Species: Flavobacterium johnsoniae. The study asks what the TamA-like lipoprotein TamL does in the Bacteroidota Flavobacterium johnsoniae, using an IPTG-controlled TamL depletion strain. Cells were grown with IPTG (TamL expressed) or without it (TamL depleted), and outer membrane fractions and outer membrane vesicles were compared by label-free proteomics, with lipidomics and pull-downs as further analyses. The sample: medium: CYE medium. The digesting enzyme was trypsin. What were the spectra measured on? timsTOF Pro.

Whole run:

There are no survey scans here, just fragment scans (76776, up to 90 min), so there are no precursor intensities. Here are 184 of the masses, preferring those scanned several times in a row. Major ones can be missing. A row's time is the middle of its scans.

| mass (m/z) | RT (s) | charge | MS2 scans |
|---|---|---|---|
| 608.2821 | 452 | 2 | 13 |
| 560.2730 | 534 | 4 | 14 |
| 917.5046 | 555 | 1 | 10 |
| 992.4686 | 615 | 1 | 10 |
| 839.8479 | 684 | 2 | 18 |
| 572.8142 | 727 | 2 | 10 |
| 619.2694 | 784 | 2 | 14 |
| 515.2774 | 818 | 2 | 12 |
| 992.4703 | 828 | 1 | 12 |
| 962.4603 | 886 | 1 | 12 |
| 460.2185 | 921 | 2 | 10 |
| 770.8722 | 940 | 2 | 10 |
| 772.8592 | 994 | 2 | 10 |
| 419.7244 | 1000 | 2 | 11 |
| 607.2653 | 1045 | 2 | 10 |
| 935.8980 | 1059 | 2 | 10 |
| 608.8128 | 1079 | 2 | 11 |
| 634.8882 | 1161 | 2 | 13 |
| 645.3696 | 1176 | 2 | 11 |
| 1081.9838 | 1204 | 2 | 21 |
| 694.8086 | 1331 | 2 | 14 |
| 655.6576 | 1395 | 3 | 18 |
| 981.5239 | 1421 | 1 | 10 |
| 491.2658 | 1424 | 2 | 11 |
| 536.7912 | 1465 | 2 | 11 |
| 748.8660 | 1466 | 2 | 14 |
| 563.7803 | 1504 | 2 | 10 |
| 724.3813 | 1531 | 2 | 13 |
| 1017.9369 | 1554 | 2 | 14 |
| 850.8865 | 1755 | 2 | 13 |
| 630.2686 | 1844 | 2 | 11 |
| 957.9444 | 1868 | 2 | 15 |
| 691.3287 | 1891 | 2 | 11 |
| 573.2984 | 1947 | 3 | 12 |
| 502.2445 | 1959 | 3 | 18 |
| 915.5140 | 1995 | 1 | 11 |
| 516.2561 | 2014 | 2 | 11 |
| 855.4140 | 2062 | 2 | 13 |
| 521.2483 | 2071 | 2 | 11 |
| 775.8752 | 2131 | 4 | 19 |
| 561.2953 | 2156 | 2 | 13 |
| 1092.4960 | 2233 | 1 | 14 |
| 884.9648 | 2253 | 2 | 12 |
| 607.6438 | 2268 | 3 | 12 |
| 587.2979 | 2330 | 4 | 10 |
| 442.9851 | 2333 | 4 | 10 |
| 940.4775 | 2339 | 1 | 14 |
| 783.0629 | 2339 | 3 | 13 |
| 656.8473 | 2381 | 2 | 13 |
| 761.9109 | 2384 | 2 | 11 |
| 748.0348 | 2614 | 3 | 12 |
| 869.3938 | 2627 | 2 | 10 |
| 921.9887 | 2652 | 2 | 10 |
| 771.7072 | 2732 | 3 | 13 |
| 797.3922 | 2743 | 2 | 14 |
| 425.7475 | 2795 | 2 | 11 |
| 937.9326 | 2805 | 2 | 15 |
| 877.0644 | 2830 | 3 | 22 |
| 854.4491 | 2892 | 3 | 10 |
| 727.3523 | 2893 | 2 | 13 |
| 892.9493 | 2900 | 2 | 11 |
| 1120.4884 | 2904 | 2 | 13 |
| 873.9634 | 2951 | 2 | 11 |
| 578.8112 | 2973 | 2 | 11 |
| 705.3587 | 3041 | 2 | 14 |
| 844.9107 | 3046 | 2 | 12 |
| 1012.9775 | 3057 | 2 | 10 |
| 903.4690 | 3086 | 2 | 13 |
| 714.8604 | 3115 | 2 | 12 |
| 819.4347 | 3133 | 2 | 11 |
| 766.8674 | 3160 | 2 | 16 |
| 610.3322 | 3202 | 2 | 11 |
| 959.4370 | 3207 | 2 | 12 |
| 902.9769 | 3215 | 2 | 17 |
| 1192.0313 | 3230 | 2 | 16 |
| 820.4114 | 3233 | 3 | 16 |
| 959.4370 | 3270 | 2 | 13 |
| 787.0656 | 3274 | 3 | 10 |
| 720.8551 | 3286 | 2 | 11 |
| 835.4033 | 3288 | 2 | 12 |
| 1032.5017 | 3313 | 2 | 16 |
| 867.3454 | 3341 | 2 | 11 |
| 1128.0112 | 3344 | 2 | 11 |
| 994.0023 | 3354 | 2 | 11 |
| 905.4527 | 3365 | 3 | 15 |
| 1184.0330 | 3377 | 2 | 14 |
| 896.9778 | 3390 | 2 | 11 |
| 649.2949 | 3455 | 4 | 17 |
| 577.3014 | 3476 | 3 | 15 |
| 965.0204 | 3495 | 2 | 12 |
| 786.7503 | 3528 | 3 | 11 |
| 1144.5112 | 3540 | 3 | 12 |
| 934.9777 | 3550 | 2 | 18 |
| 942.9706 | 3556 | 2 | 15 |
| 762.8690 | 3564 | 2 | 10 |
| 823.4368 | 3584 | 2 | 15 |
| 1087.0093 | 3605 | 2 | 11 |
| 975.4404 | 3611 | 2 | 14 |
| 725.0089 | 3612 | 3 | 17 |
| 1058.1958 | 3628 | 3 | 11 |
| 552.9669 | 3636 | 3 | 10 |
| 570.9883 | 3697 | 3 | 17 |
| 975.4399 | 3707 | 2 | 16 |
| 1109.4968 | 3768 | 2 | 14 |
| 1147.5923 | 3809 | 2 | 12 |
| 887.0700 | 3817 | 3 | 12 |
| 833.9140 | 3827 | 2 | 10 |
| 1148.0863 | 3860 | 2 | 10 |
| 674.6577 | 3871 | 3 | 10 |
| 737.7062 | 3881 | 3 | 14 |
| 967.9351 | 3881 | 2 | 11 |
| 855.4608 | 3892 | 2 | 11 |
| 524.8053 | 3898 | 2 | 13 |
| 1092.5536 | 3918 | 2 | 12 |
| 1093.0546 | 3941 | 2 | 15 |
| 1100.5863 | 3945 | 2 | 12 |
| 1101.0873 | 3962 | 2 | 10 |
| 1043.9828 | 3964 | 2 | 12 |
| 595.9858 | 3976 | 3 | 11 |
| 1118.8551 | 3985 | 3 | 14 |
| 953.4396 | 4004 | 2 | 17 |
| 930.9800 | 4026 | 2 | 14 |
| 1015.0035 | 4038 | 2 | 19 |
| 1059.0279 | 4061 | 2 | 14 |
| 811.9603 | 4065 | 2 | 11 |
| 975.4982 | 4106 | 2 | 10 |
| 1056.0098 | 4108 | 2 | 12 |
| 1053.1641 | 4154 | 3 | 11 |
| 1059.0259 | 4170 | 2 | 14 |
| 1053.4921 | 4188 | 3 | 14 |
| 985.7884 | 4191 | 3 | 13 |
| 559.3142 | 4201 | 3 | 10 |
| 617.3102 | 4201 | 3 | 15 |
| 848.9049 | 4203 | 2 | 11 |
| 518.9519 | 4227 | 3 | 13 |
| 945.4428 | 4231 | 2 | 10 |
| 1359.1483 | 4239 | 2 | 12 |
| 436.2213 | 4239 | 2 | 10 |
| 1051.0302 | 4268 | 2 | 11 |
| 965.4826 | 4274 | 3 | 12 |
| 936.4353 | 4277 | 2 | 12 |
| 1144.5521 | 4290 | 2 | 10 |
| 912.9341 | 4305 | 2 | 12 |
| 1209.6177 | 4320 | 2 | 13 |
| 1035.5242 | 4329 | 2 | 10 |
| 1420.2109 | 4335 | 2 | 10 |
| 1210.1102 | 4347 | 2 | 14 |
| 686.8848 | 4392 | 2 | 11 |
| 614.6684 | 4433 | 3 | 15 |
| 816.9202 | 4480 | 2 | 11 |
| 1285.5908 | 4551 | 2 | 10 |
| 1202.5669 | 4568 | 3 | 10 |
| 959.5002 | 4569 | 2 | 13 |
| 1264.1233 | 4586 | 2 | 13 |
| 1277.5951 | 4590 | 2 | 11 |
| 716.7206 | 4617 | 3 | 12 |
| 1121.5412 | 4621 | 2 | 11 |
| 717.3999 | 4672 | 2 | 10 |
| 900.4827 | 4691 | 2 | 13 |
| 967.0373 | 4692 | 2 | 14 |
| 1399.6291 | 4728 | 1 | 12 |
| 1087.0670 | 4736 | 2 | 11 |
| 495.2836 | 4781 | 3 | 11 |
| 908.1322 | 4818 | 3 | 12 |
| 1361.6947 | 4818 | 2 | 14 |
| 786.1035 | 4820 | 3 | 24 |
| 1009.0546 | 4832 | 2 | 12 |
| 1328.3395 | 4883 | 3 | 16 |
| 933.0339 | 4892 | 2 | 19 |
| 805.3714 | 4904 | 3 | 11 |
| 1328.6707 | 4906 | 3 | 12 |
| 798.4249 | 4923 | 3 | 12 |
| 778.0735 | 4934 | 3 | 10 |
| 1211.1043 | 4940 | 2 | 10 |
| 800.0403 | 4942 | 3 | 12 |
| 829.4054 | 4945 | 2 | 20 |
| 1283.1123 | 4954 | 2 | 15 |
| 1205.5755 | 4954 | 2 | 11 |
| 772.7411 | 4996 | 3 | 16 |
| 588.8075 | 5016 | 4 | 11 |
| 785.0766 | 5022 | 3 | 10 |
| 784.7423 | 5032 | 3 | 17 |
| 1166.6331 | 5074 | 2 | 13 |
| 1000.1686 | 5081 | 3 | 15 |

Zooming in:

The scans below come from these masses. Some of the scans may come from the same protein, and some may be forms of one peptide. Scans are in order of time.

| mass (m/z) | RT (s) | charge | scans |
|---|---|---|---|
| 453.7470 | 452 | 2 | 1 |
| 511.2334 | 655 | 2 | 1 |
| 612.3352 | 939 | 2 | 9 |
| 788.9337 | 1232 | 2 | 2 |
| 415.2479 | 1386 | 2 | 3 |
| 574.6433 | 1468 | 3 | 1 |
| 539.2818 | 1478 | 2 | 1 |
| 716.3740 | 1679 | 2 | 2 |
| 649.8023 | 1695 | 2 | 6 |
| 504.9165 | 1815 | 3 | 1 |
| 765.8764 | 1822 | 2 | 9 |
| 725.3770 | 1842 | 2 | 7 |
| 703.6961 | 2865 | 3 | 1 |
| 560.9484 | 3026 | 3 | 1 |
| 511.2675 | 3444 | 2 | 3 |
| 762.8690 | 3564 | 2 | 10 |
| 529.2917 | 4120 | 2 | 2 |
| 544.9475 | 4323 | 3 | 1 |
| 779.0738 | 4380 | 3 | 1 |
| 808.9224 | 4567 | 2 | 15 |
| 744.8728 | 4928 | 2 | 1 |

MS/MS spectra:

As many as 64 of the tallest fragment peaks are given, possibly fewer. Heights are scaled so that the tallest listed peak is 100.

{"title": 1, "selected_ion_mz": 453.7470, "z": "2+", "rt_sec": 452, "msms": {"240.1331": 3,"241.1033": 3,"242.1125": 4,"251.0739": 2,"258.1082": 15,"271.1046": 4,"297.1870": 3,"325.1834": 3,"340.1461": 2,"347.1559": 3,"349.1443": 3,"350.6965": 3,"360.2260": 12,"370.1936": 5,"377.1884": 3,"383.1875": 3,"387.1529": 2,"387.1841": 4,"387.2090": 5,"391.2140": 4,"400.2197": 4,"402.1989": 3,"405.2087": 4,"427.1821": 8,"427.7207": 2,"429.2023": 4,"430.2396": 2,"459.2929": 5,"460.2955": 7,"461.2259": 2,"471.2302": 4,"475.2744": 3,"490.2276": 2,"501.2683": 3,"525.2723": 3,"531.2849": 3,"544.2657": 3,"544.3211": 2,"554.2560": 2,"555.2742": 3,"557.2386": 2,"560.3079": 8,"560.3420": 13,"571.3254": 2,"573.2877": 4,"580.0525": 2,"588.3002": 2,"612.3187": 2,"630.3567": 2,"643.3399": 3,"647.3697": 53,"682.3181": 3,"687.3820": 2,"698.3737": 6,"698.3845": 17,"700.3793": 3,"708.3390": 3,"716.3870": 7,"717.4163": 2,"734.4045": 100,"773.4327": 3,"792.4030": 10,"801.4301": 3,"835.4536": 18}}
Shortlist:
1. ATSSTVNVK, 0.99
Peak assignments:
| m/z | ion |
|---|---|
| 242.1125 | b3-H2O |
| 347.1559 | b4 |
| 360.2260 | y3 |
| 402.1989 | STVN internal |
| 459.2929 | y4 |
| 560.3420 | y5 |
| 647.3697 | y6 |
| 716.3870 | y7-H2O |
| 734.4045 | y7 |
| 835.4536 | y8 |

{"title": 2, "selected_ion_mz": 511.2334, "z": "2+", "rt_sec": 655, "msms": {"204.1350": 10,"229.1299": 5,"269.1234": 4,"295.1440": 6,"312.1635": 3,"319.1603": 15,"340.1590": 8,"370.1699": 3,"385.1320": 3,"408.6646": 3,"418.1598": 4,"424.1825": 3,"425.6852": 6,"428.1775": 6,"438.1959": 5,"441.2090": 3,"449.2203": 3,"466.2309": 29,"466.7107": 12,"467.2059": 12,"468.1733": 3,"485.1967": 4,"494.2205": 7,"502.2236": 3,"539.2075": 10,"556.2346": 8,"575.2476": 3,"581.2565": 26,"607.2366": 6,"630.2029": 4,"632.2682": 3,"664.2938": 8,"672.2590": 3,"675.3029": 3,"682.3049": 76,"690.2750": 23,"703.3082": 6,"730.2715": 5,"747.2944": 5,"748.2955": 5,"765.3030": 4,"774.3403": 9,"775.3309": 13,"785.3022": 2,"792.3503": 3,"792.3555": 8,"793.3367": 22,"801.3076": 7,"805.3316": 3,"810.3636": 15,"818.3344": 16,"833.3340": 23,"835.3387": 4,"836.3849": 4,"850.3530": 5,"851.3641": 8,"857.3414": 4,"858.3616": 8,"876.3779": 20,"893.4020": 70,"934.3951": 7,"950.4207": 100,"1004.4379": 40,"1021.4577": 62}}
Shortlist:
1. AGT(-18.01)QTDFDGK, 0.90
Peak assignments:
| m/z | ion |
|---|---|
| 204.1350 | y2 |
| 269.1234 | GT(-18.01)Q internal |
| 319.1603 | y3 |
| 340.1590 | b4 |
| 370.1699 | GT(-18.01)QT internal |
| 424.1825 | b5-NH3 |
| 428.1775 | T(-18.01)QTD internal |
| 438.1959 | y8-H2O++ |
| 441.2090 | b5 |
| 466.2309 | y4 |
| 466.7107 | y9-H2O++ |
| 467.2059 | y9-NH3++ |
| 502.2236 | precursor-H2O++ |
| 539.2075 | b6-NH3 |
| 556.2346 | b6 |
| 581.2565 | y5 |
| 664.2938 | y6-H2O |
| 682.3049 | y6 |
| 703.3082 | b7 |
| 792.3503 | y7-H2O |
| 793.3367 | y7-NH3 |
| 801.3076 | b8-NH3 |
| 810.3636 | y7 |
| 818.3344 | b8 |
| 857.3414 | b9-H2O |
| 876.3779 | y8-NH3 |
| 893.4020 | y8 |
| 950.4207 | y9 |
| 1021.4577 | precursor |

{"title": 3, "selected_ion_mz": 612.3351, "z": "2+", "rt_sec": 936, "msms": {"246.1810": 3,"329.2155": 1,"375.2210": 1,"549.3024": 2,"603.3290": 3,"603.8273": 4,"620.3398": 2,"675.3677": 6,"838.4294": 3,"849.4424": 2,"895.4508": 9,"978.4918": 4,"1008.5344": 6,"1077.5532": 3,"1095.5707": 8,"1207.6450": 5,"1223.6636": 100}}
Shortlist:
1. KSLGYATQEVK, 0.99
Peak assignments:
| m/z | ion |
|---|---|
| 246.1810 | y2 |
| 329.2155 | b3 |
| 375.2210 | y3 |
| 549.3024 | b5 |
| 603.3290 | precursor-H2O++ |
| 603.8273 | precursor-NH3++ |
| 620.3398 | b6 |
| 675.3677 | y6 |
| 838.4294 | y7 |
| 849.4424 | b8 |
| 895.4508 | y8 |
| 978.4918 | b9 |
| 1008.5344 | y9 |
| 1077.5532 | b10 |
| 1095.5707 | y10 |
| 1223.6636 | precursor |

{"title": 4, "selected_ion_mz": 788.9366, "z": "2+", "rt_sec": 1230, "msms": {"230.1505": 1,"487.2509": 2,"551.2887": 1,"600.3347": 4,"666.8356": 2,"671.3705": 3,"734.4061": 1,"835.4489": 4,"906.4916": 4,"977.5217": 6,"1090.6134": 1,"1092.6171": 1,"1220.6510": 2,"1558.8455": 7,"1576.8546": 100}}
Shortlist:
1. KTQEIAATSSTVNVK, 0.90
Peak assignments:
| m/z | ion |
|---|---|
| 230.1505 | b2 |
| 487.2509 | b4 |
| 600.3347 | b5 |
| 671.3705 | b6 |
| 734.4061 | y7 |
| 835.4489 | y8 |
| 906.4916 | y9 |
| 977.5217 | y10 |
| 1090.6134 | y11 |
| 1576.8546 | precursor |

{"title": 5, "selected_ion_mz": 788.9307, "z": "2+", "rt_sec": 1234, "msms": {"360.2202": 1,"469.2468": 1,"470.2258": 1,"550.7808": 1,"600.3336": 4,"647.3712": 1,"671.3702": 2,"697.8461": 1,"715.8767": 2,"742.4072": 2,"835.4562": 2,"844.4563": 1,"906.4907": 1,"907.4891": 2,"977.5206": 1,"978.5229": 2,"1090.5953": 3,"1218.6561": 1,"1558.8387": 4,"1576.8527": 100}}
The same precursor as scan 4 and at about the same time. The peaks in common include that scan's b5, b6, y8, y9, y10 and y11.
Shortlist:
1. KTQEIAATSSTVNVK, 0.99
Peak assignments:
| m/z | ion |
|---|---|
| 360.2202 | y3 |
| 470.2258 | b4-NH3 |
| 550.7808 | b11-H2O++ |
| 600.3336 | b5 |
| 647.3712 | y6 |
| 671.3702 | b6 |
| 715.8767 | b14++ |
| 742.4072 | b7 |
| 835.4562 | y8 |
| 906.4907 | y9 |
| 977.5206 | y10 |
| 1090.5953 | y11 |
| 1576.8527 | precursor |

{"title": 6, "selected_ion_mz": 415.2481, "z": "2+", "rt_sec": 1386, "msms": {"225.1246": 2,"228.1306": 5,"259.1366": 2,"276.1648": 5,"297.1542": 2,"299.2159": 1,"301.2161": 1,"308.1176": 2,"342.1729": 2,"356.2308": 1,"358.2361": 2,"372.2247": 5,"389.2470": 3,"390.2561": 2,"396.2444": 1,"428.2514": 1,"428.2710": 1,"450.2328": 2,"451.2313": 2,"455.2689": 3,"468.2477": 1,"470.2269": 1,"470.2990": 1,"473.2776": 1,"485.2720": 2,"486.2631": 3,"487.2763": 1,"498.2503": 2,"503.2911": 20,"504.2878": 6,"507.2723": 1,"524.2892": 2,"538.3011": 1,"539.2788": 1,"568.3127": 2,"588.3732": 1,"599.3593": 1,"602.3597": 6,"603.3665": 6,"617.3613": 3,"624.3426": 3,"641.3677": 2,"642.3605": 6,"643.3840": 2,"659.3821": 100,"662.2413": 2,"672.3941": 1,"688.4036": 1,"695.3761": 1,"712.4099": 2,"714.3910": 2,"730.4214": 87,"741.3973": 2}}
Shortlist:
1. VAGVNITR, 0.99
Peak assignments:
| m/z | ion |
|---|---|
| 228.1306 | b3 |
| 259.1366 | y2-NH3 |
| 276.1648 | y2 |
| 342.1729 | AGVN internal |
| 372.2247 | y3-NH3 |
| 389.2470 | y3 |
| 428.2514 | VNIT internal |
| 486.2631 | y4-NH3 |
| 503.2911 | y4 |
| 602.3597 | y5 |
| 641.3677 | y6-H2O |
| 642.3605 | y6-NH3 |
| 659.3821 | y6 |
| 712.4099 | y7-H2O |
| 730.4214 | y7 |

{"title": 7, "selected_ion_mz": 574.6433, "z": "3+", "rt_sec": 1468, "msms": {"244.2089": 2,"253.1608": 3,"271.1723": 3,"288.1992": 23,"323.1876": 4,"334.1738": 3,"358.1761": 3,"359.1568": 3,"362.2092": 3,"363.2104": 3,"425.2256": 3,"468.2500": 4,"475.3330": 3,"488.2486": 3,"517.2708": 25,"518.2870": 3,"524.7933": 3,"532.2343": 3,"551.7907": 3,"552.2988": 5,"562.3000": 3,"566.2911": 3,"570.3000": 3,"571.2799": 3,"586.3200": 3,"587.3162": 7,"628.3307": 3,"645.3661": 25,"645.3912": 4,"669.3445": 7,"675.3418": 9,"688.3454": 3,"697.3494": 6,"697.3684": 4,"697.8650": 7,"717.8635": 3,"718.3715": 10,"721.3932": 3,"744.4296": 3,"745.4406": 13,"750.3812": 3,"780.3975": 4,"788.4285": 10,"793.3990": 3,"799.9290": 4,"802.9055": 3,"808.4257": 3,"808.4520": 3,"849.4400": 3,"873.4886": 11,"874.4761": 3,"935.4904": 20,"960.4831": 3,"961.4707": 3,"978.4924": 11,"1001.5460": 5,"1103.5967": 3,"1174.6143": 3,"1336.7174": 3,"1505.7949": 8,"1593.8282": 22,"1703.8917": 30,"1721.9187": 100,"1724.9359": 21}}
Relative to scan 3, this peptide measures about 498.25 Da heavier. The peaks in common include scan 3's b8 and b9. Moved by the same mass: that scan's y2 to 744.4296 (y7 here), y3 to 873.4886 (y8 here), y10 to 1593.8282 (y15 here).
Shortlist:
1. KSLGYATQEVKGGDLR, 0.99
Peak assignments:
| m/z | ion |
|---|---|
| 271.1723 | y2-NH3 |
| 288.1992 | y2 |
| 323.1876 | y6++ |
| 334.1738 | LGY internal |
| 359.1568 | TQE internal |
| 425.2256 | b8++ |
| 517.2708 | y5 |
| 551.7907 | y10++ |
| 587.3162 | y11++ |
| 628.3307 | y6-NH3 |
| 645.3661 | y6 |
| 688.3454 | y13-H2O++ |
| 697.3494 | y13++ |
| 717.8635 | b14++ |
| 721.3932 | b7 |
| 744.4296 | y7 |
| 849.4400 | b8 |
| 873.4886 | y8 |
| 960.4831 | b9-H2O |
| 961.4707 | b9-NH3 |
| 978.4924 | b9 |
| 1001.5460 | y9 |
| 1593.8282 | y15 |
| 1721.9187 | precursor |
Likely also present: TLFLNKDGNK [z=2] - b3 362.2092, y6 675.3418, y7 788.4285, y8 935.4904

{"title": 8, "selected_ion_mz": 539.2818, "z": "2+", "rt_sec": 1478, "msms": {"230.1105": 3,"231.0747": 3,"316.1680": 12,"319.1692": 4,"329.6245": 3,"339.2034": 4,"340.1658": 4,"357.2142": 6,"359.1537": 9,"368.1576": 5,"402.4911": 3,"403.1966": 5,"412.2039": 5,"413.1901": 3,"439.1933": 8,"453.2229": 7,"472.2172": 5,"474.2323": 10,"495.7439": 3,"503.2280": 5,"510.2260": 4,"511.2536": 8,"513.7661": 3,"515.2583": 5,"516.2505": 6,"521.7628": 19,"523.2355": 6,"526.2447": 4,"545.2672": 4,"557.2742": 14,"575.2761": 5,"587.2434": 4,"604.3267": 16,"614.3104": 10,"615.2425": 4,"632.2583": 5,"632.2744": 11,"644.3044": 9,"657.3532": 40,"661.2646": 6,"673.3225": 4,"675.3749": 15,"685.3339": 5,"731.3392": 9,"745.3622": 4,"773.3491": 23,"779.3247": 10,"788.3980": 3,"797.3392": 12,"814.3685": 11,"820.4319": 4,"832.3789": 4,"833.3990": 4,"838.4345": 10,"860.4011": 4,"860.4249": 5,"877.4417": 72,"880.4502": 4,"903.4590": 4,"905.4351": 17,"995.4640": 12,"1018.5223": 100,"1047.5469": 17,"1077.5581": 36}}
Shortlist: unknown

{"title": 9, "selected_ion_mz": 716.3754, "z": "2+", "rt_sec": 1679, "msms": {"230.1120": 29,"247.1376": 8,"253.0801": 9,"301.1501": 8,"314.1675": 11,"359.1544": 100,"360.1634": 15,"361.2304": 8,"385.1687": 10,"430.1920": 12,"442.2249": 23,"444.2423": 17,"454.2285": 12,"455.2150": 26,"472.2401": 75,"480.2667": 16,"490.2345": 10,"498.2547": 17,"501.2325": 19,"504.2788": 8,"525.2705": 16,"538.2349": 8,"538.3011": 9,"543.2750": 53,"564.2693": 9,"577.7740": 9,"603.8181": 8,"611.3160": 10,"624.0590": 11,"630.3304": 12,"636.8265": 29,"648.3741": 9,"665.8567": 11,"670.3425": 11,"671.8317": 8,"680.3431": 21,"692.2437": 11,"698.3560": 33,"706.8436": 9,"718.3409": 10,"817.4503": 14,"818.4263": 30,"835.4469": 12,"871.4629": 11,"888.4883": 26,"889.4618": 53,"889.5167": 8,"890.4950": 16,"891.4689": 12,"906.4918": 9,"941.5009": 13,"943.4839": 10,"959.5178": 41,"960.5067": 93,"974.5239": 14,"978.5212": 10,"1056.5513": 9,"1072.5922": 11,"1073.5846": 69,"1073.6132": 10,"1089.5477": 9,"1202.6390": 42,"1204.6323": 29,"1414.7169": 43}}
Shortlist:
1. TQEIAATSSTVN(-17.03)VK, 0.35
Peak assignments:
| m/z | ion |
|---|---|
| 230.1120 | b2 |
| 359.1544 | b3 |
| 444.2423 | a4 |
| 454.2285 | b4-H2O |
| 455.2150 | b4-NH3 |
| 472.2401 | b4 |
| 525.2705 | b5-H2O |
| 543.2750 | b5 |
| 665.8567 | y13++ |
| 818.4263 | y8 |
| 871.4629 | y9-H2O |
| 889.4618 | y9 |
| 943.4839 | y10-NH3 |
| 960.5067 | y10 |
| 1056.5513 | y11-NH3 |
| 1073.5846 | y11 |
| 1089.5477 | b11 |
| 1202.6390 | y12 |

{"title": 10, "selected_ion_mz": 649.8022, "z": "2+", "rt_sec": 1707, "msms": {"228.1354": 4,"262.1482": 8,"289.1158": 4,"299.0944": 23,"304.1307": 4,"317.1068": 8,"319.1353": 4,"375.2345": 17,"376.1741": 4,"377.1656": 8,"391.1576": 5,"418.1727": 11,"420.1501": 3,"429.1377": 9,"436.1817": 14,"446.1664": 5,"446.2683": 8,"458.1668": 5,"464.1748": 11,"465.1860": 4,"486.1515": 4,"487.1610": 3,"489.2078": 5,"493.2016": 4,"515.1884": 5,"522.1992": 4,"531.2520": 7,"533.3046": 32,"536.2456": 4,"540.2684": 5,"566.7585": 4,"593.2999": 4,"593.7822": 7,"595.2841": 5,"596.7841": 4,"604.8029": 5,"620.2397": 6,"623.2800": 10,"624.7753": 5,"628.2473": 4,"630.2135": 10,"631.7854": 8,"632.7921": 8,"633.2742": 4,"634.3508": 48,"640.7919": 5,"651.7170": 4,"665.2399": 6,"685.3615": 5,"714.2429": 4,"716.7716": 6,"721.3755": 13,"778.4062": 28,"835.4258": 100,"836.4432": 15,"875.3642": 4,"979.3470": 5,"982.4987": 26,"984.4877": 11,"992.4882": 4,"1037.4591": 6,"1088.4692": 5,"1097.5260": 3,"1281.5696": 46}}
Shortlist:
1. NSN(+0.98)FGGSTSAISR, 0.60
2. N(+0.98)SNFGGSTSAISR, 0.35
Too few site-determining ions to place the modification firmly.
Peak assignments under the best match:
| m/z | ion |
|---|---|
| 262.1482 | y2 |
| 289.1158 | a3 |
| 299.0944 | b3-H2O |
| 317.1068 | b3 |
| 375.2345 | y3 |
| 436.1817 | a4 |
| 446.1664 | b4-H2O |
| 446.2683 | y4 |
| 464.1748 | b4 |
| 533.3046 | y5 |
| 540.2684 | y11-H2O++ |
| 634.3508 | y6 |
| 640.7919 | precursor-H2O++ |
| 665.2399 | b7 |
| 721.3755 | y7 |
| 778.4062 | y8 |
| 835.4258 | y9 |
| 982.4987 | y10 |
| 1037.4591 | b11 |
| 1097.5260 | y11 |

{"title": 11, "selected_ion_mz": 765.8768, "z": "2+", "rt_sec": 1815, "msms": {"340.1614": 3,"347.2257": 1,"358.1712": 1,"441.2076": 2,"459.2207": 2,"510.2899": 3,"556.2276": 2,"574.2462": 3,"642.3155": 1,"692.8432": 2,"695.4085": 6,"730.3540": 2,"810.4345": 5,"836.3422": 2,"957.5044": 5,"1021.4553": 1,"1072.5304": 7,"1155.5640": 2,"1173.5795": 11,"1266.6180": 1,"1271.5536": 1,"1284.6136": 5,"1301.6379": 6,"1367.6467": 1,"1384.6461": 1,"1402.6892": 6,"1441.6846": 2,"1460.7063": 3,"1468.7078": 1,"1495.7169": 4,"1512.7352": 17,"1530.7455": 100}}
Shortlist:
1. AGTQTDFDGKYSIK, 0.99
Peak assignments:
| m/z | ion |
|---|---|
| 340.1614 | b4-H2O |
| 347.2257 | y3 |
| 358.1712 | b4 |
| 441.2076 | b5-H2O |
| 459.2207 | b5 |
| 510.2899 | y4 |
| 574.2462 | b6 |
| 642.3155 | y11-H2O++ |
| 692.8432 | y12-H2O++ |
| 695.4085 | y6 |
| 730.3540 | y13++ |
| 810.4345 | y7 |
| 836.3422 | b8 |
| 957.5044 | y8 |
| 1021.4553 | b10 |
| 1072.5304 | y9 |
| 1155.5640 | y10-H2O |
| 1173.5795 | y10 |
| 1271.5536 | b12 |
| 1284.6136 | y11-NH3 |
| 1301.6379 | y11 |
| 1384.6461 | b13 |
| 1402.6892 | y12 |
| 1441.6846 | y13-H2O |
| 1530.7455 | precursor |

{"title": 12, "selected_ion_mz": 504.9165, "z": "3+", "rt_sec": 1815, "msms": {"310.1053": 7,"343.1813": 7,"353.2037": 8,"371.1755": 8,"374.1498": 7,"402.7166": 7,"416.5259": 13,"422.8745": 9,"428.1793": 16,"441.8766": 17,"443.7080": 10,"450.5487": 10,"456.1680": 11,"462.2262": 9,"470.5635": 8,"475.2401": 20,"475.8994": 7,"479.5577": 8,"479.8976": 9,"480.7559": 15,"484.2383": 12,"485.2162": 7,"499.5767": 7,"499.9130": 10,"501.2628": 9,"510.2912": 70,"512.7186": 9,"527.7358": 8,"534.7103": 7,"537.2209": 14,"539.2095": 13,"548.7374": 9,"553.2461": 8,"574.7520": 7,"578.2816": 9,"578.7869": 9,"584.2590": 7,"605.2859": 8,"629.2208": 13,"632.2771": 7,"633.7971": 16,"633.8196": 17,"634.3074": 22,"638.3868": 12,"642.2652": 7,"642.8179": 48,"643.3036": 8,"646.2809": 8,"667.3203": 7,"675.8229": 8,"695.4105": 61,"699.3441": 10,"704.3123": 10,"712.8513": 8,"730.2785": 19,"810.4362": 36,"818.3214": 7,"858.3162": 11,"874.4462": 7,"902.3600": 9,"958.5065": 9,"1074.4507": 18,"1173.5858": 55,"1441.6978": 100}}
Shortlist:
1. AGT(-18.01)QTDFDGKYSIK, 0.20
2. AGTQT(-18.01)DFDGKYSIK, 0.10
3. AGTQTD(-18.01)FDGKYSIK, 0.05
Too few site-determining ions to place the modification firmly.
Peak assignments under the best match:
| m/z | ion |
|---|---|
| 428.1793 | T(-18.01)QTD internal |
| 462.2262 | y12+++ |
| 510.2912 | y4 |
| 539.2095 | b6-NH3 |
| 574.7520 | b11-H2O++ |
| 578.2816 | y10-H2O++ |
| 578.7869 | y10-NH3++ |
| 638.3868 | y5 |
| 642.8179 | y11-NH3++ |
| 695.4105 | y6 |
| 810.4362 | y7 |
| 818.3214 | b8 |
| 858.3162 | b9-NH3 |
| 1173.5858 | y10 |
| 1441.6978 | y13 |

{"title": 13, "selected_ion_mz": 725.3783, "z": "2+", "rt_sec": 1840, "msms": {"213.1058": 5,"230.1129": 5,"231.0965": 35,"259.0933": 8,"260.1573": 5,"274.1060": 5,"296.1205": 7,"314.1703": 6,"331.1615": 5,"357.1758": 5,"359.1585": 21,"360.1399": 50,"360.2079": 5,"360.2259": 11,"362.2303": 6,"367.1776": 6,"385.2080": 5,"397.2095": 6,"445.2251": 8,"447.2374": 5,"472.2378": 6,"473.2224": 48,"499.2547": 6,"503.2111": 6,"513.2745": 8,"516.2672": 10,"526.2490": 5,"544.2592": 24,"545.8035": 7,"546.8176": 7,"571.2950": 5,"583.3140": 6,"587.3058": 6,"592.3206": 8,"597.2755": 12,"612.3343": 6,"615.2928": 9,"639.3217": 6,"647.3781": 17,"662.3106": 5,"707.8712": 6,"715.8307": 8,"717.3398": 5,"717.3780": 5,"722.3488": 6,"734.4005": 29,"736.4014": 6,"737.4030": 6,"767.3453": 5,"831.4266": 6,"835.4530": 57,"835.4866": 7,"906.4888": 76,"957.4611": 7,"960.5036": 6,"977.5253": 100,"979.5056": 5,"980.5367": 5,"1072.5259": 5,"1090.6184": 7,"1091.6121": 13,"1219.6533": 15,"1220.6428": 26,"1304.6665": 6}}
Against scan 5, the neutral mass is about 127.10 Da lighter. Recurring here: that scan's y3, y6, y8, y9, y10 and y11. Moved by the same mass: that scan's b5 to 473.2224 (b4 here), b6 to 544.2592 (b5 here), b7 to 615.2928 (b6 here).
Shortlist:
1. TQ(+0.98)EIAATSSTVNVK, 0.95
Peak assignments:
| m/z | ion |
|---|---|
| 231.0965 | b2 |
| 259.0933 | Q(+0.98)E internal |
| 314.1703 | EIA internal |
| 331.1615 | AATS internal |
| 360.1399 | b3 |
| 360.2259 | y3 |
| 385.2080 | EIAA internal |
| 473.2224 | b4 |
| 516.2672 | a5 |
| 526.2490 | b5-H2O |
| 544.2592 | b5 |
| 545.8035 | y11++ |
| 587.3058 | a6 |
| 615.2928 | b6 |
| 647.3781 | y6 |
| 717.3780 | y7-NH3 |
| 734.4005 | y7 |
| 835.4530 | y8 |
| 906.4888 | y9 |
| 960.5036 | y10-NH3 |
| 977.5253 | y10 |
| 1072.5259 | b11-H2O |
| 1090.6184 | y11 |
| 1219.6533 | y12 |

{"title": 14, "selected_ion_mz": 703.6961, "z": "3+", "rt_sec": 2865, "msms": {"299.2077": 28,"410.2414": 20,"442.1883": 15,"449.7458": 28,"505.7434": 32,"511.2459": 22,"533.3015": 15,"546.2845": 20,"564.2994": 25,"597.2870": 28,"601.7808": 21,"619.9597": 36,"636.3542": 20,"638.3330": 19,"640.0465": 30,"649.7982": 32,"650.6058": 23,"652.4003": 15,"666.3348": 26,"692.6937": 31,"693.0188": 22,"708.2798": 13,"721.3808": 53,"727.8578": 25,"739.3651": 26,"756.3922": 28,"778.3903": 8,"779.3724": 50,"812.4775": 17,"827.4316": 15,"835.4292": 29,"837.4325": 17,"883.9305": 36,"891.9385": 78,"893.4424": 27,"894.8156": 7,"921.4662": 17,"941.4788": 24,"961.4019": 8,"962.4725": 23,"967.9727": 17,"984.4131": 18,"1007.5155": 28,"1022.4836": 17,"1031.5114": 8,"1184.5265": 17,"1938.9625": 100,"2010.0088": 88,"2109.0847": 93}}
Shortlist:
1. VAGVNITRN(+0.98)SNFGGSTSAISR, 0.45
2. VAGVNITRNSN(+0.98)FGGSTSAISR, 0.40
3. VAGVN(+0.98)ITRNSNFGGSTSAISR, 0.10
Too few site-determining ions to place the modification firmly.
Peak assignments under the best match:
| m/z | ion |
|---|---|
| 533.3015 | y5 |
| 564.2994 | b11++ |
| 649.7982 | y13++ |
| 666.3348 | b13++ |
| 721.3808 | y7 |
| 727.8578 | y14++ |
| 778.3903 | y8 |
| 835.4292 | y9 |
| 891.9385 | y17++ |
| 941.4788 | y18++ |
| 967.9727 | b20++ |
| 1938.9625 | y19 |
| 2010.0088 | y20 |

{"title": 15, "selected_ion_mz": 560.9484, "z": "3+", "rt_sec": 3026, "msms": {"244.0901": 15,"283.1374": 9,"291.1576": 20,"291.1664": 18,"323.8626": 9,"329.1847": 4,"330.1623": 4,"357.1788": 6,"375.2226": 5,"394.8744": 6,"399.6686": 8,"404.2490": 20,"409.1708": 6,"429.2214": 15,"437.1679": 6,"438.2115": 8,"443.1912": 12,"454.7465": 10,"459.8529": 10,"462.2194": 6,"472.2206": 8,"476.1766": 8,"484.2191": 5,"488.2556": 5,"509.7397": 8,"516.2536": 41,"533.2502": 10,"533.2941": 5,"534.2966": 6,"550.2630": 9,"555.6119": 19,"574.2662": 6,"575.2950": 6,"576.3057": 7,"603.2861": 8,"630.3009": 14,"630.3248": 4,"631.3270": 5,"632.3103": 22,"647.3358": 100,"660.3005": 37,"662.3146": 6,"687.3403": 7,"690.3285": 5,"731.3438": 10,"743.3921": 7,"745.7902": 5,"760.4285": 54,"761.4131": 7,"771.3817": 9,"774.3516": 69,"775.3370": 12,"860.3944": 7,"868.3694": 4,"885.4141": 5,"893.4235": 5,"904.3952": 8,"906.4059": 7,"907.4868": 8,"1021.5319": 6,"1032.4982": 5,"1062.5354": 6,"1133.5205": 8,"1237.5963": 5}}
Shortlist:
1. RNGTSSGNFLNELSGK, 0.99
Peak assignments:
| m/z | ion |
|---|---|
| 291.1664 | y3 |
| 357.1788 | LNE internal |
| 404.2490 | y4 |
| 429.2214 | b4 |
| 488.2556 | a5 |
| 516.2536 | b5 |
| 533.2941 | y5 |
| 603.2861 | b6 |
| 632.3103 | a7 |
| 647.3358 | y6 |
| 660.3005 | b7 |
| 743.3921 | y7-NH3 |
| 760.4285 | y7 |
| 774.3516 | b8 |
| 904.3952 | b9-NH3 |
| 907.4868 | y8 |
| 1021.5319 | y9 |

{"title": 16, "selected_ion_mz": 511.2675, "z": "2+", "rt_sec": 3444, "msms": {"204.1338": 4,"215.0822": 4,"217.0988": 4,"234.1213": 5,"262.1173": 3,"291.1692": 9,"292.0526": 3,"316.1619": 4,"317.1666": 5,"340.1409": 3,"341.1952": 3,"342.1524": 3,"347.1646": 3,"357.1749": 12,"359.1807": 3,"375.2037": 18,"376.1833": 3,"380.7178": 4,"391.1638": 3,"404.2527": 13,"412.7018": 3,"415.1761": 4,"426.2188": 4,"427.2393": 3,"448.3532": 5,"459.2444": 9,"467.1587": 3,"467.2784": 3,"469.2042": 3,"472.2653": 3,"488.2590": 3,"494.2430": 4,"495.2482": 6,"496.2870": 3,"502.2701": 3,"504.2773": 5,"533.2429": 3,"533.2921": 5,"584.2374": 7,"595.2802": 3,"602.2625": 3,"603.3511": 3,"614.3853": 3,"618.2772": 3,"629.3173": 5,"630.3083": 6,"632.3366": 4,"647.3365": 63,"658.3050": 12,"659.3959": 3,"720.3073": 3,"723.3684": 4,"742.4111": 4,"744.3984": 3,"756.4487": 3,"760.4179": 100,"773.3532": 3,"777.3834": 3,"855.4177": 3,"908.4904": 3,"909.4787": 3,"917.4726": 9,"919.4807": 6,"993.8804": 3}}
Relative to scan 15, the neutral mass is about 659.30 Da lighter. Recurring here: scan 15's y3, y4, y5, y6 and y7.
Shortlist:
1. NFLNELSGK, 0.99
Peak assignments:
| m/z | ion |
|---|---|
| 204.1338 | y2 |
| 234.1213 | a2 |
| 262.1173 | b2 |
| 291.1692 | y3 |
| 357.1749 | LNE internal |
| 375.2037 | b3 |
| 380.7178 | y7++ |
| 404.2527 | y4 |
| 502.2701 | precursor-H2O++ |
| 533.2921 | y5 |
| 618.2772 | b5 |
| 629.3173 | y6-H2O |
| 630.3083 | y6-NH3 |
| 647.3365 | y6 |
| 742.4111 | y7-H2O |
| 760.4179 | y7 |

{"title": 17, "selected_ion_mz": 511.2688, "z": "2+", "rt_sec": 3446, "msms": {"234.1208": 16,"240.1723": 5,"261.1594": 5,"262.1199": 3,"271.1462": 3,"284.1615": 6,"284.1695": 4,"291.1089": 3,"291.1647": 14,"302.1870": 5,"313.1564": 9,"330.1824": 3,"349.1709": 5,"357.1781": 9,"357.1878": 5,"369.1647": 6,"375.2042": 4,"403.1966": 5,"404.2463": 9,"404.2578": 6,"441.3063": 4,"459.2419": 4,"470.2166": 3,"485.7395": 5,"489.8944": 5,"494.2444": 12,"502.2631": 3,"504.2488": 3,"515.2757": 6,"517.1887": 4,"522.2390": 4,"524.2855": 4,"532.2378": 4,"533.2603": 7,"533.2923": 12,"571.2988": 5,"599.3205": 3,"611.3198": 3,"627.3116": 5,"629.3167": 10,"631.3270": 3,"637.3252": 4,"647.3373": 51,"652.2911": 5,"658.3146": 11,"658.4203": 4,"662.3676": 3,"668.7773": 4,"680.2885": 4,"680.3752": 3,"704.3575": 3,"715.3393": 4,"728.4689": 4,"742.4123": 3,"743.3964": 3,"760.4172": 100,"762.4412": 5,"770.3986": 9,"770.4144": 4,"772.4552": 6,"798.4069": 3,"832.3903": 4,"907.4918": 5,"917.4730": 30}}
Same precursor as scan 16 and at about the same time. Recurring here: scan 16's b2, b3, y3, y4, y5, y6 and y7.
Shortlist:
1. NFLNELSGK, 0.99
Peak assignments:
| m/z | ion |
|---|---|
| 234.1208 | a2 |
| 261.1594 | FL internal |
| 262.1199 | b2 |
| 291.1647 | y3 |
| 357.1781 | LNE internal |
| 357.1878 | b3-H2O |
| 375.2042 | b3 |
| 404.2463 | y4 |
| 502.2631 | precursor-H2O++ |
| 504.2488 | FLNE internal |
| 515.2757 | y5-H2O |
| 533.2923 | y5 |
| 629.3167 | y6-H2O |
| 647.3373 | y6 |
| 742.4123 | y7-H2O |
| 743.3964 | y7-NH3 |
| 760.4172 | y7 |
| 907.4918 | y8 |

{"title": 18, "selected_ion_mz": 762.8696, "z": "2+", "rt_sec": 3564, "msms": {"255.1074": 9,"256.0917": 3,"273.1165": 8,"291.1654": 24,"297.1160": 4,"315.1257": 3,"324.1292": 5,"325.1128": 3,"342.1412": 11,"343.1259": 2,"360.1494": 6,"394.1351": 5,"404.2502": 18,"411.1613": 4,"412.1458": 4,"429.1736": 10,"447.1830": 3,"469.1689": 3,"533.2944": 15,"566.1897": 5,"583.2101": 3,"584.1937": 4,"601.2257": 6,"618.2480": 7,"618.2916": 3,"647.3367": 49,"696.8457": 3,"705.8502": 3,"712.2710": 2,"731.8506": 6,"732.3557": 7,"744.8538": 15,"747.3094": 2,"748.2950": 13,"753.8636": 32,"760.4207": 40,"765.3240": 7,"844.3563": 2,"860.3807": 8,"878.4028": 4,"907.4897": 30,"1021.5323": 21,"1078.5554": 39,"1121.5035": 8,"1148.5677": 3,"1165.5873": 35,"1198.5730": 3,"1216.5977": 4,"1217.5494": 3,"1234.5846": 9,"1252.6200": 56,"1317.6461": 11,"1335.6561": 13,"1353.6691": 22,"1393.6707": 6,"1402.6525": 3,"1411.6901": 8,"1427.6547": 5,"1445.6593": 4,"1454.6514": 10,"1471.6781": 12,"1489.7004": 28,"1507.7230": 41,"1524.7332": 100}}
Relative to scan 15, this peptide measures about 156.10 Da lighter. Recurring here: that scan's y3, y4, y5, y6, y7, y8 and y9. Moved by the same mass: scan 15's b4 to 273.1165 (b3 here), b5 to 360.1494 (b4 here), b6 to 447.1830 (b5 here), b8 to 618.2480 (b7 here).
Shortlist:
1. NGTSSGNFLNELSGK, 0.99
Peak assignments:
| m/z | ion |
|---|---|
| 255.1074 | b3-H2O |
| 256.0917 | b3-NH3 |
| 273.1165 | b3 |
| 291.1654 | y3 |
| 342.1412 | b4-H2O |
| 343.1259 | b4-NH3 |
| 360.1494 | b4 |
| 404.2502 | y4 |
| 429.1736 | b5-H2O |
| 447.1830 | b5 |
| 533.2944 | y5 |
| 601.2257 | b7-NH3 |
| 618.2480 | b7 |
| 647.3367 | y6 |
| 696.8457 | y14-H2O++ |
| 705.8502 | y14++ |
| 747.3094 | b8-H2O |
| 748.2950 | b8-NH3 |
| 753.8636 | precursor-H2O++ |
| 760.4207 | y7 |
| 765.3240 | b8 |
| 878.4028 | b9 |
| 907.4897 | y8 |
| 1021.5323 | y9 |
| 1078.5554 | y10 |
| 1148.5677 | y11-NH3 |
| 1165.5873 | y11 |
| 1217.5494 | b12-NH3 |
| 1234.5846 | b12 |
| 1252.6200 | y12 |
| 1335.6561 | y13-H2O |
| 1353.6691 | y13 |
| 1393.6707 | y14-NH3 |
| 1524.7332 | precursor |

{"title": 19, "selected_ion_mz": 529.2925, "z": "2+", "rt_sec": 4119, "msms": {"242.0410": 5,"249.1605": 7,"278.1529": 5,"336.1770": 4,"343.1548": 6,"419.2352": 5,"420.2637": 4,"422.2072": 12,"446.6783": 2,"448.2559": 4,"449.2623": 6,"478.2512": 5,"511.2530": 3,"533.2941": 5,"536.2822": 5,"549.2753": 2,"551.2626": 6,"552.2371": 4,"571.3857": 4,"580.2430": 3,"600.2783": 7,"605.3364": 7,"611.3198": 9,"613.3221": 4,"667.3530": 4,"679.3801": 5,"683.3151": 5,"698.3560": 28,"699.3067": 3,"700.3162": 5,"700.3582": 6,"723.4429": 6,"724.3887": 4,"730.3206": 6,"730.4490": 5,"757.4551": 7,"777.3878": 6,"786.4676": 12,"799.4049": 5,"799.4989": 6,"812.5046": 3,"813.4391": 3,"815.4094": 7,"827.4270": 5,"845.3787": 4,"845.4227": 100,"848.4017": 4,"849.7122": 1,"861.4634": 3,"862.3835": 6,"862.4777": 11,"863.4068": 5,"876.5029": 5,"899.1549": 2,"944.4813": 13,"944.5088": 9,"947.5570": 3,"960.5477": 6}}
Shortlist:
1. LVFSYIGMK, 0.99
Peak assignments:
| m/z | ion |
|---|---|
| 278.1529 | y2 |
| 448.2559 | y4 |
| 511.2530 | FSYI internal |
| 611.3198 | y5 |
| 698.3560 | y6 |
| 827.4270 | y7-H2O |
| 845.4227 | y7 |
| 944.4813 | y8 |

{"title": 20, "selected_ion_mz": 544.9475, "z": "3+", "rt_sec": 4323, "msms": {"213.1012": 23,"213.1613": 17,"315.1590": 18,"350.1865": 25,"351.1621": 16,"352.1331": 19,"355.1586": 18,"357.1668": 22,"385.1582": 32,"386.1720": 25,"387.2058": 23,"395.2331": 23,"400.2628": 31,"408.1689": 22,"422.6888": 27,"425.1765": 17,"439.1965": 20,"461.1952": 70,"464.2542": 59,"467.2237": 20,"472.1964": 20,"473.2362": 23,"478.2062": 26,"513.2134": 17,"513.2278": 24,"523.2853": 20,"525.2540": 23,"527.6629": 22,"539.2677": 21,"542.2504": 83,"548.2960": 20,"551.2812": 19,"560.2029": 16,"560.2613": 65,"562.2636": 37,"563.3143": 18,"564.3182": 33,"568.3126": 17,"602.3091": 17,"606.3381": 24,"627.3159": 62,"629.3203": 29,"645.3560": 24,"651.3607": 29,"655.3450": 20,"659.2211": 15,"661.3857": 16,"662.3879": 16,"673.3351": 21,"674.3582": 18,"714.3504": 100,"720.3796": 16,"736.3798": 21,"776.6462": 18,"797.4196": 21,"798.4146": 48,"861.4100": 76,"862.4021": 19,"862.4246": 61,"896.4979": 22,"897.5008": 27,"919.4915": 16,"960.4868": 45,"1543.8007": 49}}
Shortlist:
1. ASSSQVLVFSYIGM(+15.99)K, 0.99
Peak assignments:
| m/z | ion |
|---|---|
| 461.1952 | b5 |
| 464.2542 | y4 |
| 539.2677 | precursor-NH3+++ |
| 542.2504 | b6-H2O |
| 560.2613 | b6 |
| 563.3143 | y5-CH4SO |
| 627.3159 | y5 |
| 655.3450 | b7-H2O |
| 714.3504 | y6 |
| 797.4196 | y7-CH4SO |
| 861.4100 | y7 |
| 919.4915 | b9 |
| 960.4868 | y8 |
| 1543.8007 | y14-H2O |

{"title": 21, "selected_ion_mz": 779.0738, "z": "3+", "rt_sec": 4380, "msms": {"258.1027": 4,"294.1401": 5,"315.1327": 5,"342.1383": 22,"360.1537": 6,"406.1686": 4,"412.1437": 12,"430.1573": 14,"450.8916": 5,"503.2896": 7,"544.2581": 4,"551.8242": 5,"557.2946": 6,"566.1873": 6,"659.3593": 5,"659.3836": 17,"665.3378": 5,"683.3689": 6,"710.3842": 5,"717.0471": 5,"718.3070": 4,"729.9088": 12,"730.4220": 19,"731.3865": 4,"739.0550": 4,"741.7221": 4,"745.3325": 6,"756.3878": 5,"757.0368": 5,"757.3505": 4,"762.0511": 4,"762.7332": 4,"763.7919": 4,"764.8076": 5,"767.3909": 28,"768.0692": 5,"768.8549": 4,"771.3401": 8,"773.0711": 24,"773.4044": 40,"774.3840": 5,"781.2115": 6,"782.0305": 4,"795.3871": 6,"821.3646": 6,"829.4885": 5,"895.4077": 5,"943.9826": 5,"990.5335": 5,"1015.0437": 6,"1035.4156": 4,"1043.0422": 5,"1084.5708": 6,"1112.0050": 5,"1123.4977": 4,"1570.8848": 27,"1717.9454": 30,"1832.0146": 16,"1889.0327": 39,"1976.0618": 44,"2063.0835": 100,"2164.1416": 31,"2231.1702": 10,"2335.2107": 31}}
Against scan 18, this peptide measures about 810.47 Da heavier. Shared peaks include that scan's b4. Moved by the same mass: scan 18's y7 to 1570.8848 (y15 here), y8 to 1717.9454 (y16 here), y9 to 1832.0146 (y17 here), y10 to 1889.0327 (y18 here), y11 to 1976.0618 (y19 here).
Shortlist:
1. NGTSSGNFLNELSGKVAGVNITR, 0.99
Peak assignments:
| m/z | ion |
|---|---|
| 342.1383 | b4-H2O |
| 360.1537 | b4 |
| 430.1573 | b5-NH3 |
| 503.2896 | y4 |
| 659.3836 | y6 |
| 730.4220 | y7 |
| 773.0711 | precursor-H2O+++ |
| 773.4044 | precursor-NH3+++ |
| 829.4885 | y8 |
| 1570.8848 | y15 |
| 1717.9454 | y16 |
| 1832.0146 | y17 |
| 1889.0327 | y18 |
| 1976.0618 | y19 |
| 2063.0835 | y20 |
| 2164.1416 | y21 |
| 2335.2107 | precursor |

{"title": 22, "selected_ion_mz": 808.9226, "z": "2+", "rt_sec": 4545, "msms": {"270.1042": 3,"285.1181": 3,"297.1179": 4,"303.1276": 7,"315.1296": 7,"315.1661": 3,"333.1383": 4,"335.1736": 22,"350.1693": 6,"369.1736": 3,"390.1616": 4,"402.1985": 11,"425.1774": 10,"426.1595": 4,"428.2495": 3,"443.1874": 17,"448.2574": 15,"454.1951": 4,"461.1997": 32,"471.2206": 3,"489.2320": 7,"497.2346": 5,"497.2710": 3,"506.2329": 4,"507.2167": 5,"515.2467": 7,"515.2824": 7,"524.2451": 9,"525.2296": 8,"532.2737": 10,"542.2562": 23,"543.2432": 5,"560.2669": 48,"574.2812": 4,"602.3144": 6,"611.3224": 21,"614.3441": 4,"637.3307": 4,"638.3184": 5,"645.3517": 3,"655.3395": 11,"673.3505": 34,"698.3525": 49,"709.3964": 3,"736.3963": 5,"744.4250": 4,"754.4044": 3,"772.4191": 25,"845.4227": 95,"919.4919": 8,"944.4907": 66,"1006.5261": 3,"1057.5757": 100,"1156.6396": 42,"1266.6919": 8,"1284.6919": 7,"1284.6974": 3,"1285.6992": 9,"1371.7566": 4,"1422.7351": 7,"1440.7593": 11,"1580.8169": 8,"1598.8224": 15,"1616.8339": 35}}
Relative to scan 20, the neutral mass is about 15.99 Da lighter. Shared peaks include that scan's b5, b6 and b9. Moved by the same mass: scan 20's y4 to 448.2574, y5 to 611.3224, y6 to 698.3525, y7 to 845.4227, y8 to 944.4907.
Shortlist:
1. ASSSQVLVFSYIGMK, 0.99
Peak assignments:
| m/z | ion |
|---|---|
| 285.1181 | SSQ-H2O internal |
| 303.1276 | SSQ internal |
| 315.1296 | b4-H2O |
| 315.1661 | SQV internal |
| 333.1383 | b4 |
| 335.1736 | y3 |
| 390.1616 | SSSQ internal |
| 402.1985 | SSQV internal |
| 428.2495 | SQVL internal |
| 443.1874 | b5-H2O |
| 448.2574 | y4 |
| 461.1997 | b5 |
| 532.2737 | a6 |
| 542.2562 | b6-H2O |
| 543.2432 | b6-NH3 |
| 560.2669 | b6 |
| 611.3224 | y5 |
| 645.3517 | a7 |
| 655.3395 | b7-H2O |
| 673.3505 | b7 |
| 698.3525 | y6 |
| 744.4250 | a8 |
| 754.4044 | b8-H2O |
| 772.4191 | b8 |
| 845.4227 | y7 |
| 919.4919 | b9 |
| 944.4907 | y8 |
| 1006.5261 | b10 |
| 1057.5757 | y9 |
| 1156.6396 | y10 |
| 1266.6919 | y11-H2O |
| 1284.6974 | y11 |
| 1440.7593 | y13-H2O |
| 1616.8339 | precursor |

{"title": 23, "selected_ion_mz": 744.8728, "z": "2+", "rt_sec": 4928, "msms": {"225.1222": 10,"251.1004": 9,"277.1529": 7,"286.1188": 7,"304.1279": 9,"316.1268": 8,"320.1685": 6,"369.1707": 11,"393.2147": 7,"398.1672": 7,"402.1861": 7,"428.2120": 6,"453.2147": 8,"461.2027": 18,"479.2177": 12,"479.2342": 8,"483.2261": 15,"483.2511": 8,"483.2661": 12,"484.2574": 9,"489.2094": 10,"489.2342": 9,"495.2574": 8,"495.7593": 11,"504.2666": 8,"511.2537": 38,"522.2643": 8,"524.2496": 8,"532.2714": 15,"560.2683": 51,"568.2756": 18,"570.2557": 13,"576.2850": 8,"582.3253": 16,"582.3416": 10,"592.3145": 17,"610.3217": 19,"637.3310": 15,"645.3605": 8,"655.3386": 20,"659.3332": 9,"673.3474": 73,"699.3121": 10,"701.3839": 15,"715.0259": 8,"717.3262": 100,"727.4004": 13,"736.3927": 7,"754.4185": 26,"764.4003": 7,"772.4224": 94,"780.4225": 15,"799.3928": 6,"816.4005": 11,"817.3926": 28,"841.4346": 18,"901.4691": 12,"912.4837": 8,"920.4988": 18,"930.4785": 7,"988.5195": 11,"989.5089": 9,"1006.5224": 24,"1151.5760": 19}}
Relative to scan 22, this peptide measures about 128.10 Da lighter. Shared peaks include scan 22's b5, b6, b7, b8 and b10. Shifted by that mass: scan 22's y5 to 483.2261 (y4 here), y6 to 570.2557 (y5 here), y7 to 717.3262 (y6 here), y8 to 816.4005 (y7 here).
Shortlist:
1. ASSSQVLVFSYIGM, 0.99
Peak assignments:
| m/z | ion |
|---|---|
| 277.1529 | YI internal |
| 320.1685 | y3 |
| 461.2027 | b5 |
| 483.2261 | y4 |
| 511.2537 | FSYI internal |
| 532.2714 | a6 |
| 560.2683 | b6 |
| 570.2557 | y5 |
| 645.3605 | a7 |
| 655.3386 | b7-H2O |
| 673.3474 | b7 |
| 699.3121 | y6-H2O |
| 717.3262 | y6 |
| 754.4185 | b8-H2O |
| 772.4224 | b8 |
| 816.4005 | y7 |
| 901.4691 | b9-H2O |
| 988.5195 | b10-H2O |
| 989.5089 | b10-NH3 |
| 1006.5224 | b10 |
| 1151.5760 | b11-H2O |

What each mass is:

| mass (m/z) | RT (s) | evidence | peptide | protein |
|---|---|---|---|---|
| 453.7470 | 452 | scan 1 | ATSSTVNVK | SusC-like TonB-dependent receptor (A5FMY7) |
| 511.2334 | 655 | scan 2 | AGT(-18.01)QTDFDGK | SusC-like TonB-dependent receptor (A5FMY7) |
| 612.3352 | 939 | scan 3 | KSLGYATQEVK | SusC-like TonB-dependent receptor (A5FMY7) |
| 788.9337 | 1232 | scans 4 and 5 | KTQEIAATSSTVNVK | SusC-like TonB-dependent receptor (A5FMY7) |
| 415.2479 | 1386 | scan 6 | VAGVNITR | SusC-like TonB-dependent receptor (A5FMY7) |
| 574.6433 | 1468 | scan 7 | KSLGYATQEVKGGDLR | SusC-like TonB-dependent receptor (A5FMY7) |
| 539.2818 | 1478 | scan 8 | unknown | - |
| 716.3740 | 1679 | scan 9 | TQEIAATSSTVN(-17.03)VK (only a guess) | SusC-like TonB-dependent receptor (A5FMY7), if the peptide is right |
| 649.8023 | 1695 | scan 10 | NSN(+0.98)FGGSTSAISR (site uncertain) | SusC-like TonB-dependent receptor (A5FMY7) |
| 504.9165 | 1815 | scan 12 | AGT(-18.01)QTDFDGKYSIK (only a guess) | SusC-like TonB-dependent receptor (A5FMY7), if the peptide is right |
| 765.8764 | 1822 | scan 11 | AGTQTDFDGKYSIK | SusC-like TonB-dependent receptor (A5FMY7) |
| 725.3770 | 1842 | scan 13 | TQ(+0.98)EIAATSSTVNVK | SusC-like TonB-dependent receptor (A5FMY7) |
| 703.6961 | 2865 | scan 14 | VAGVNITRN(+0.98)SNFGGSTSAISR (site uncertain) | SusC-like TonB-dependent receptor (A5FMY7) |
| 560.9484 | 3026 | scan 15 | RNGTSSGNFLNELSGK | SusC-like TonB-dependent receptor (A5FMY7) |
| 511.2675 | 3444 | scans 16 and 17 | NFLNELSGK | SusC-like TonB-dependent receptor (A5FMY7) |
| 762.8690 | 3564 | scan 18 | NGTSSGNFLNELSGK | SusC-like TonB-dependent receptor (A5FMY7) |
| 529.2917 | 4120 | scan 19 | LVFSYIGMK | SusC-like TonB-dependent receptor (A5FMY7) |
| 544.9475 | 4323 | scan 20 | ASSSQVLVFSYIGM(+15.99)K | SusC-like TonB-dependent receptor (A5FMY7) |
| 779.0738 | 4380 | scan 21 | NGTSSGNFLNELSGKVAGVNITR | SusC-like TonB-dependent receptor (A5FMY7) |
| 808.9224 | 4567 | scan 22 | ASSSQVLVFSYIGMK | SusC-like TonB-dependent receptor (A5FMY7) |
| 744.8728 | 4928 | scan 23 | ASSSQVLVFSYIGM | SusC-like TonB-dependent receptor (A5FMY7) |

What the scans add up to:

- Scans 1, 2, 3, 4, 5, 6, 7, 10, 11, 13, 14, 15, 16, 17, 18, 19, 20, 21, 22 and 23: 17 peptides of SusC-like TonB-dependent receptor (Fjoh_0403, A5FMY7). These scans cover residues 51-93 and 117-168 of its 1083 residues. Scans 9 and 12 may belong here too.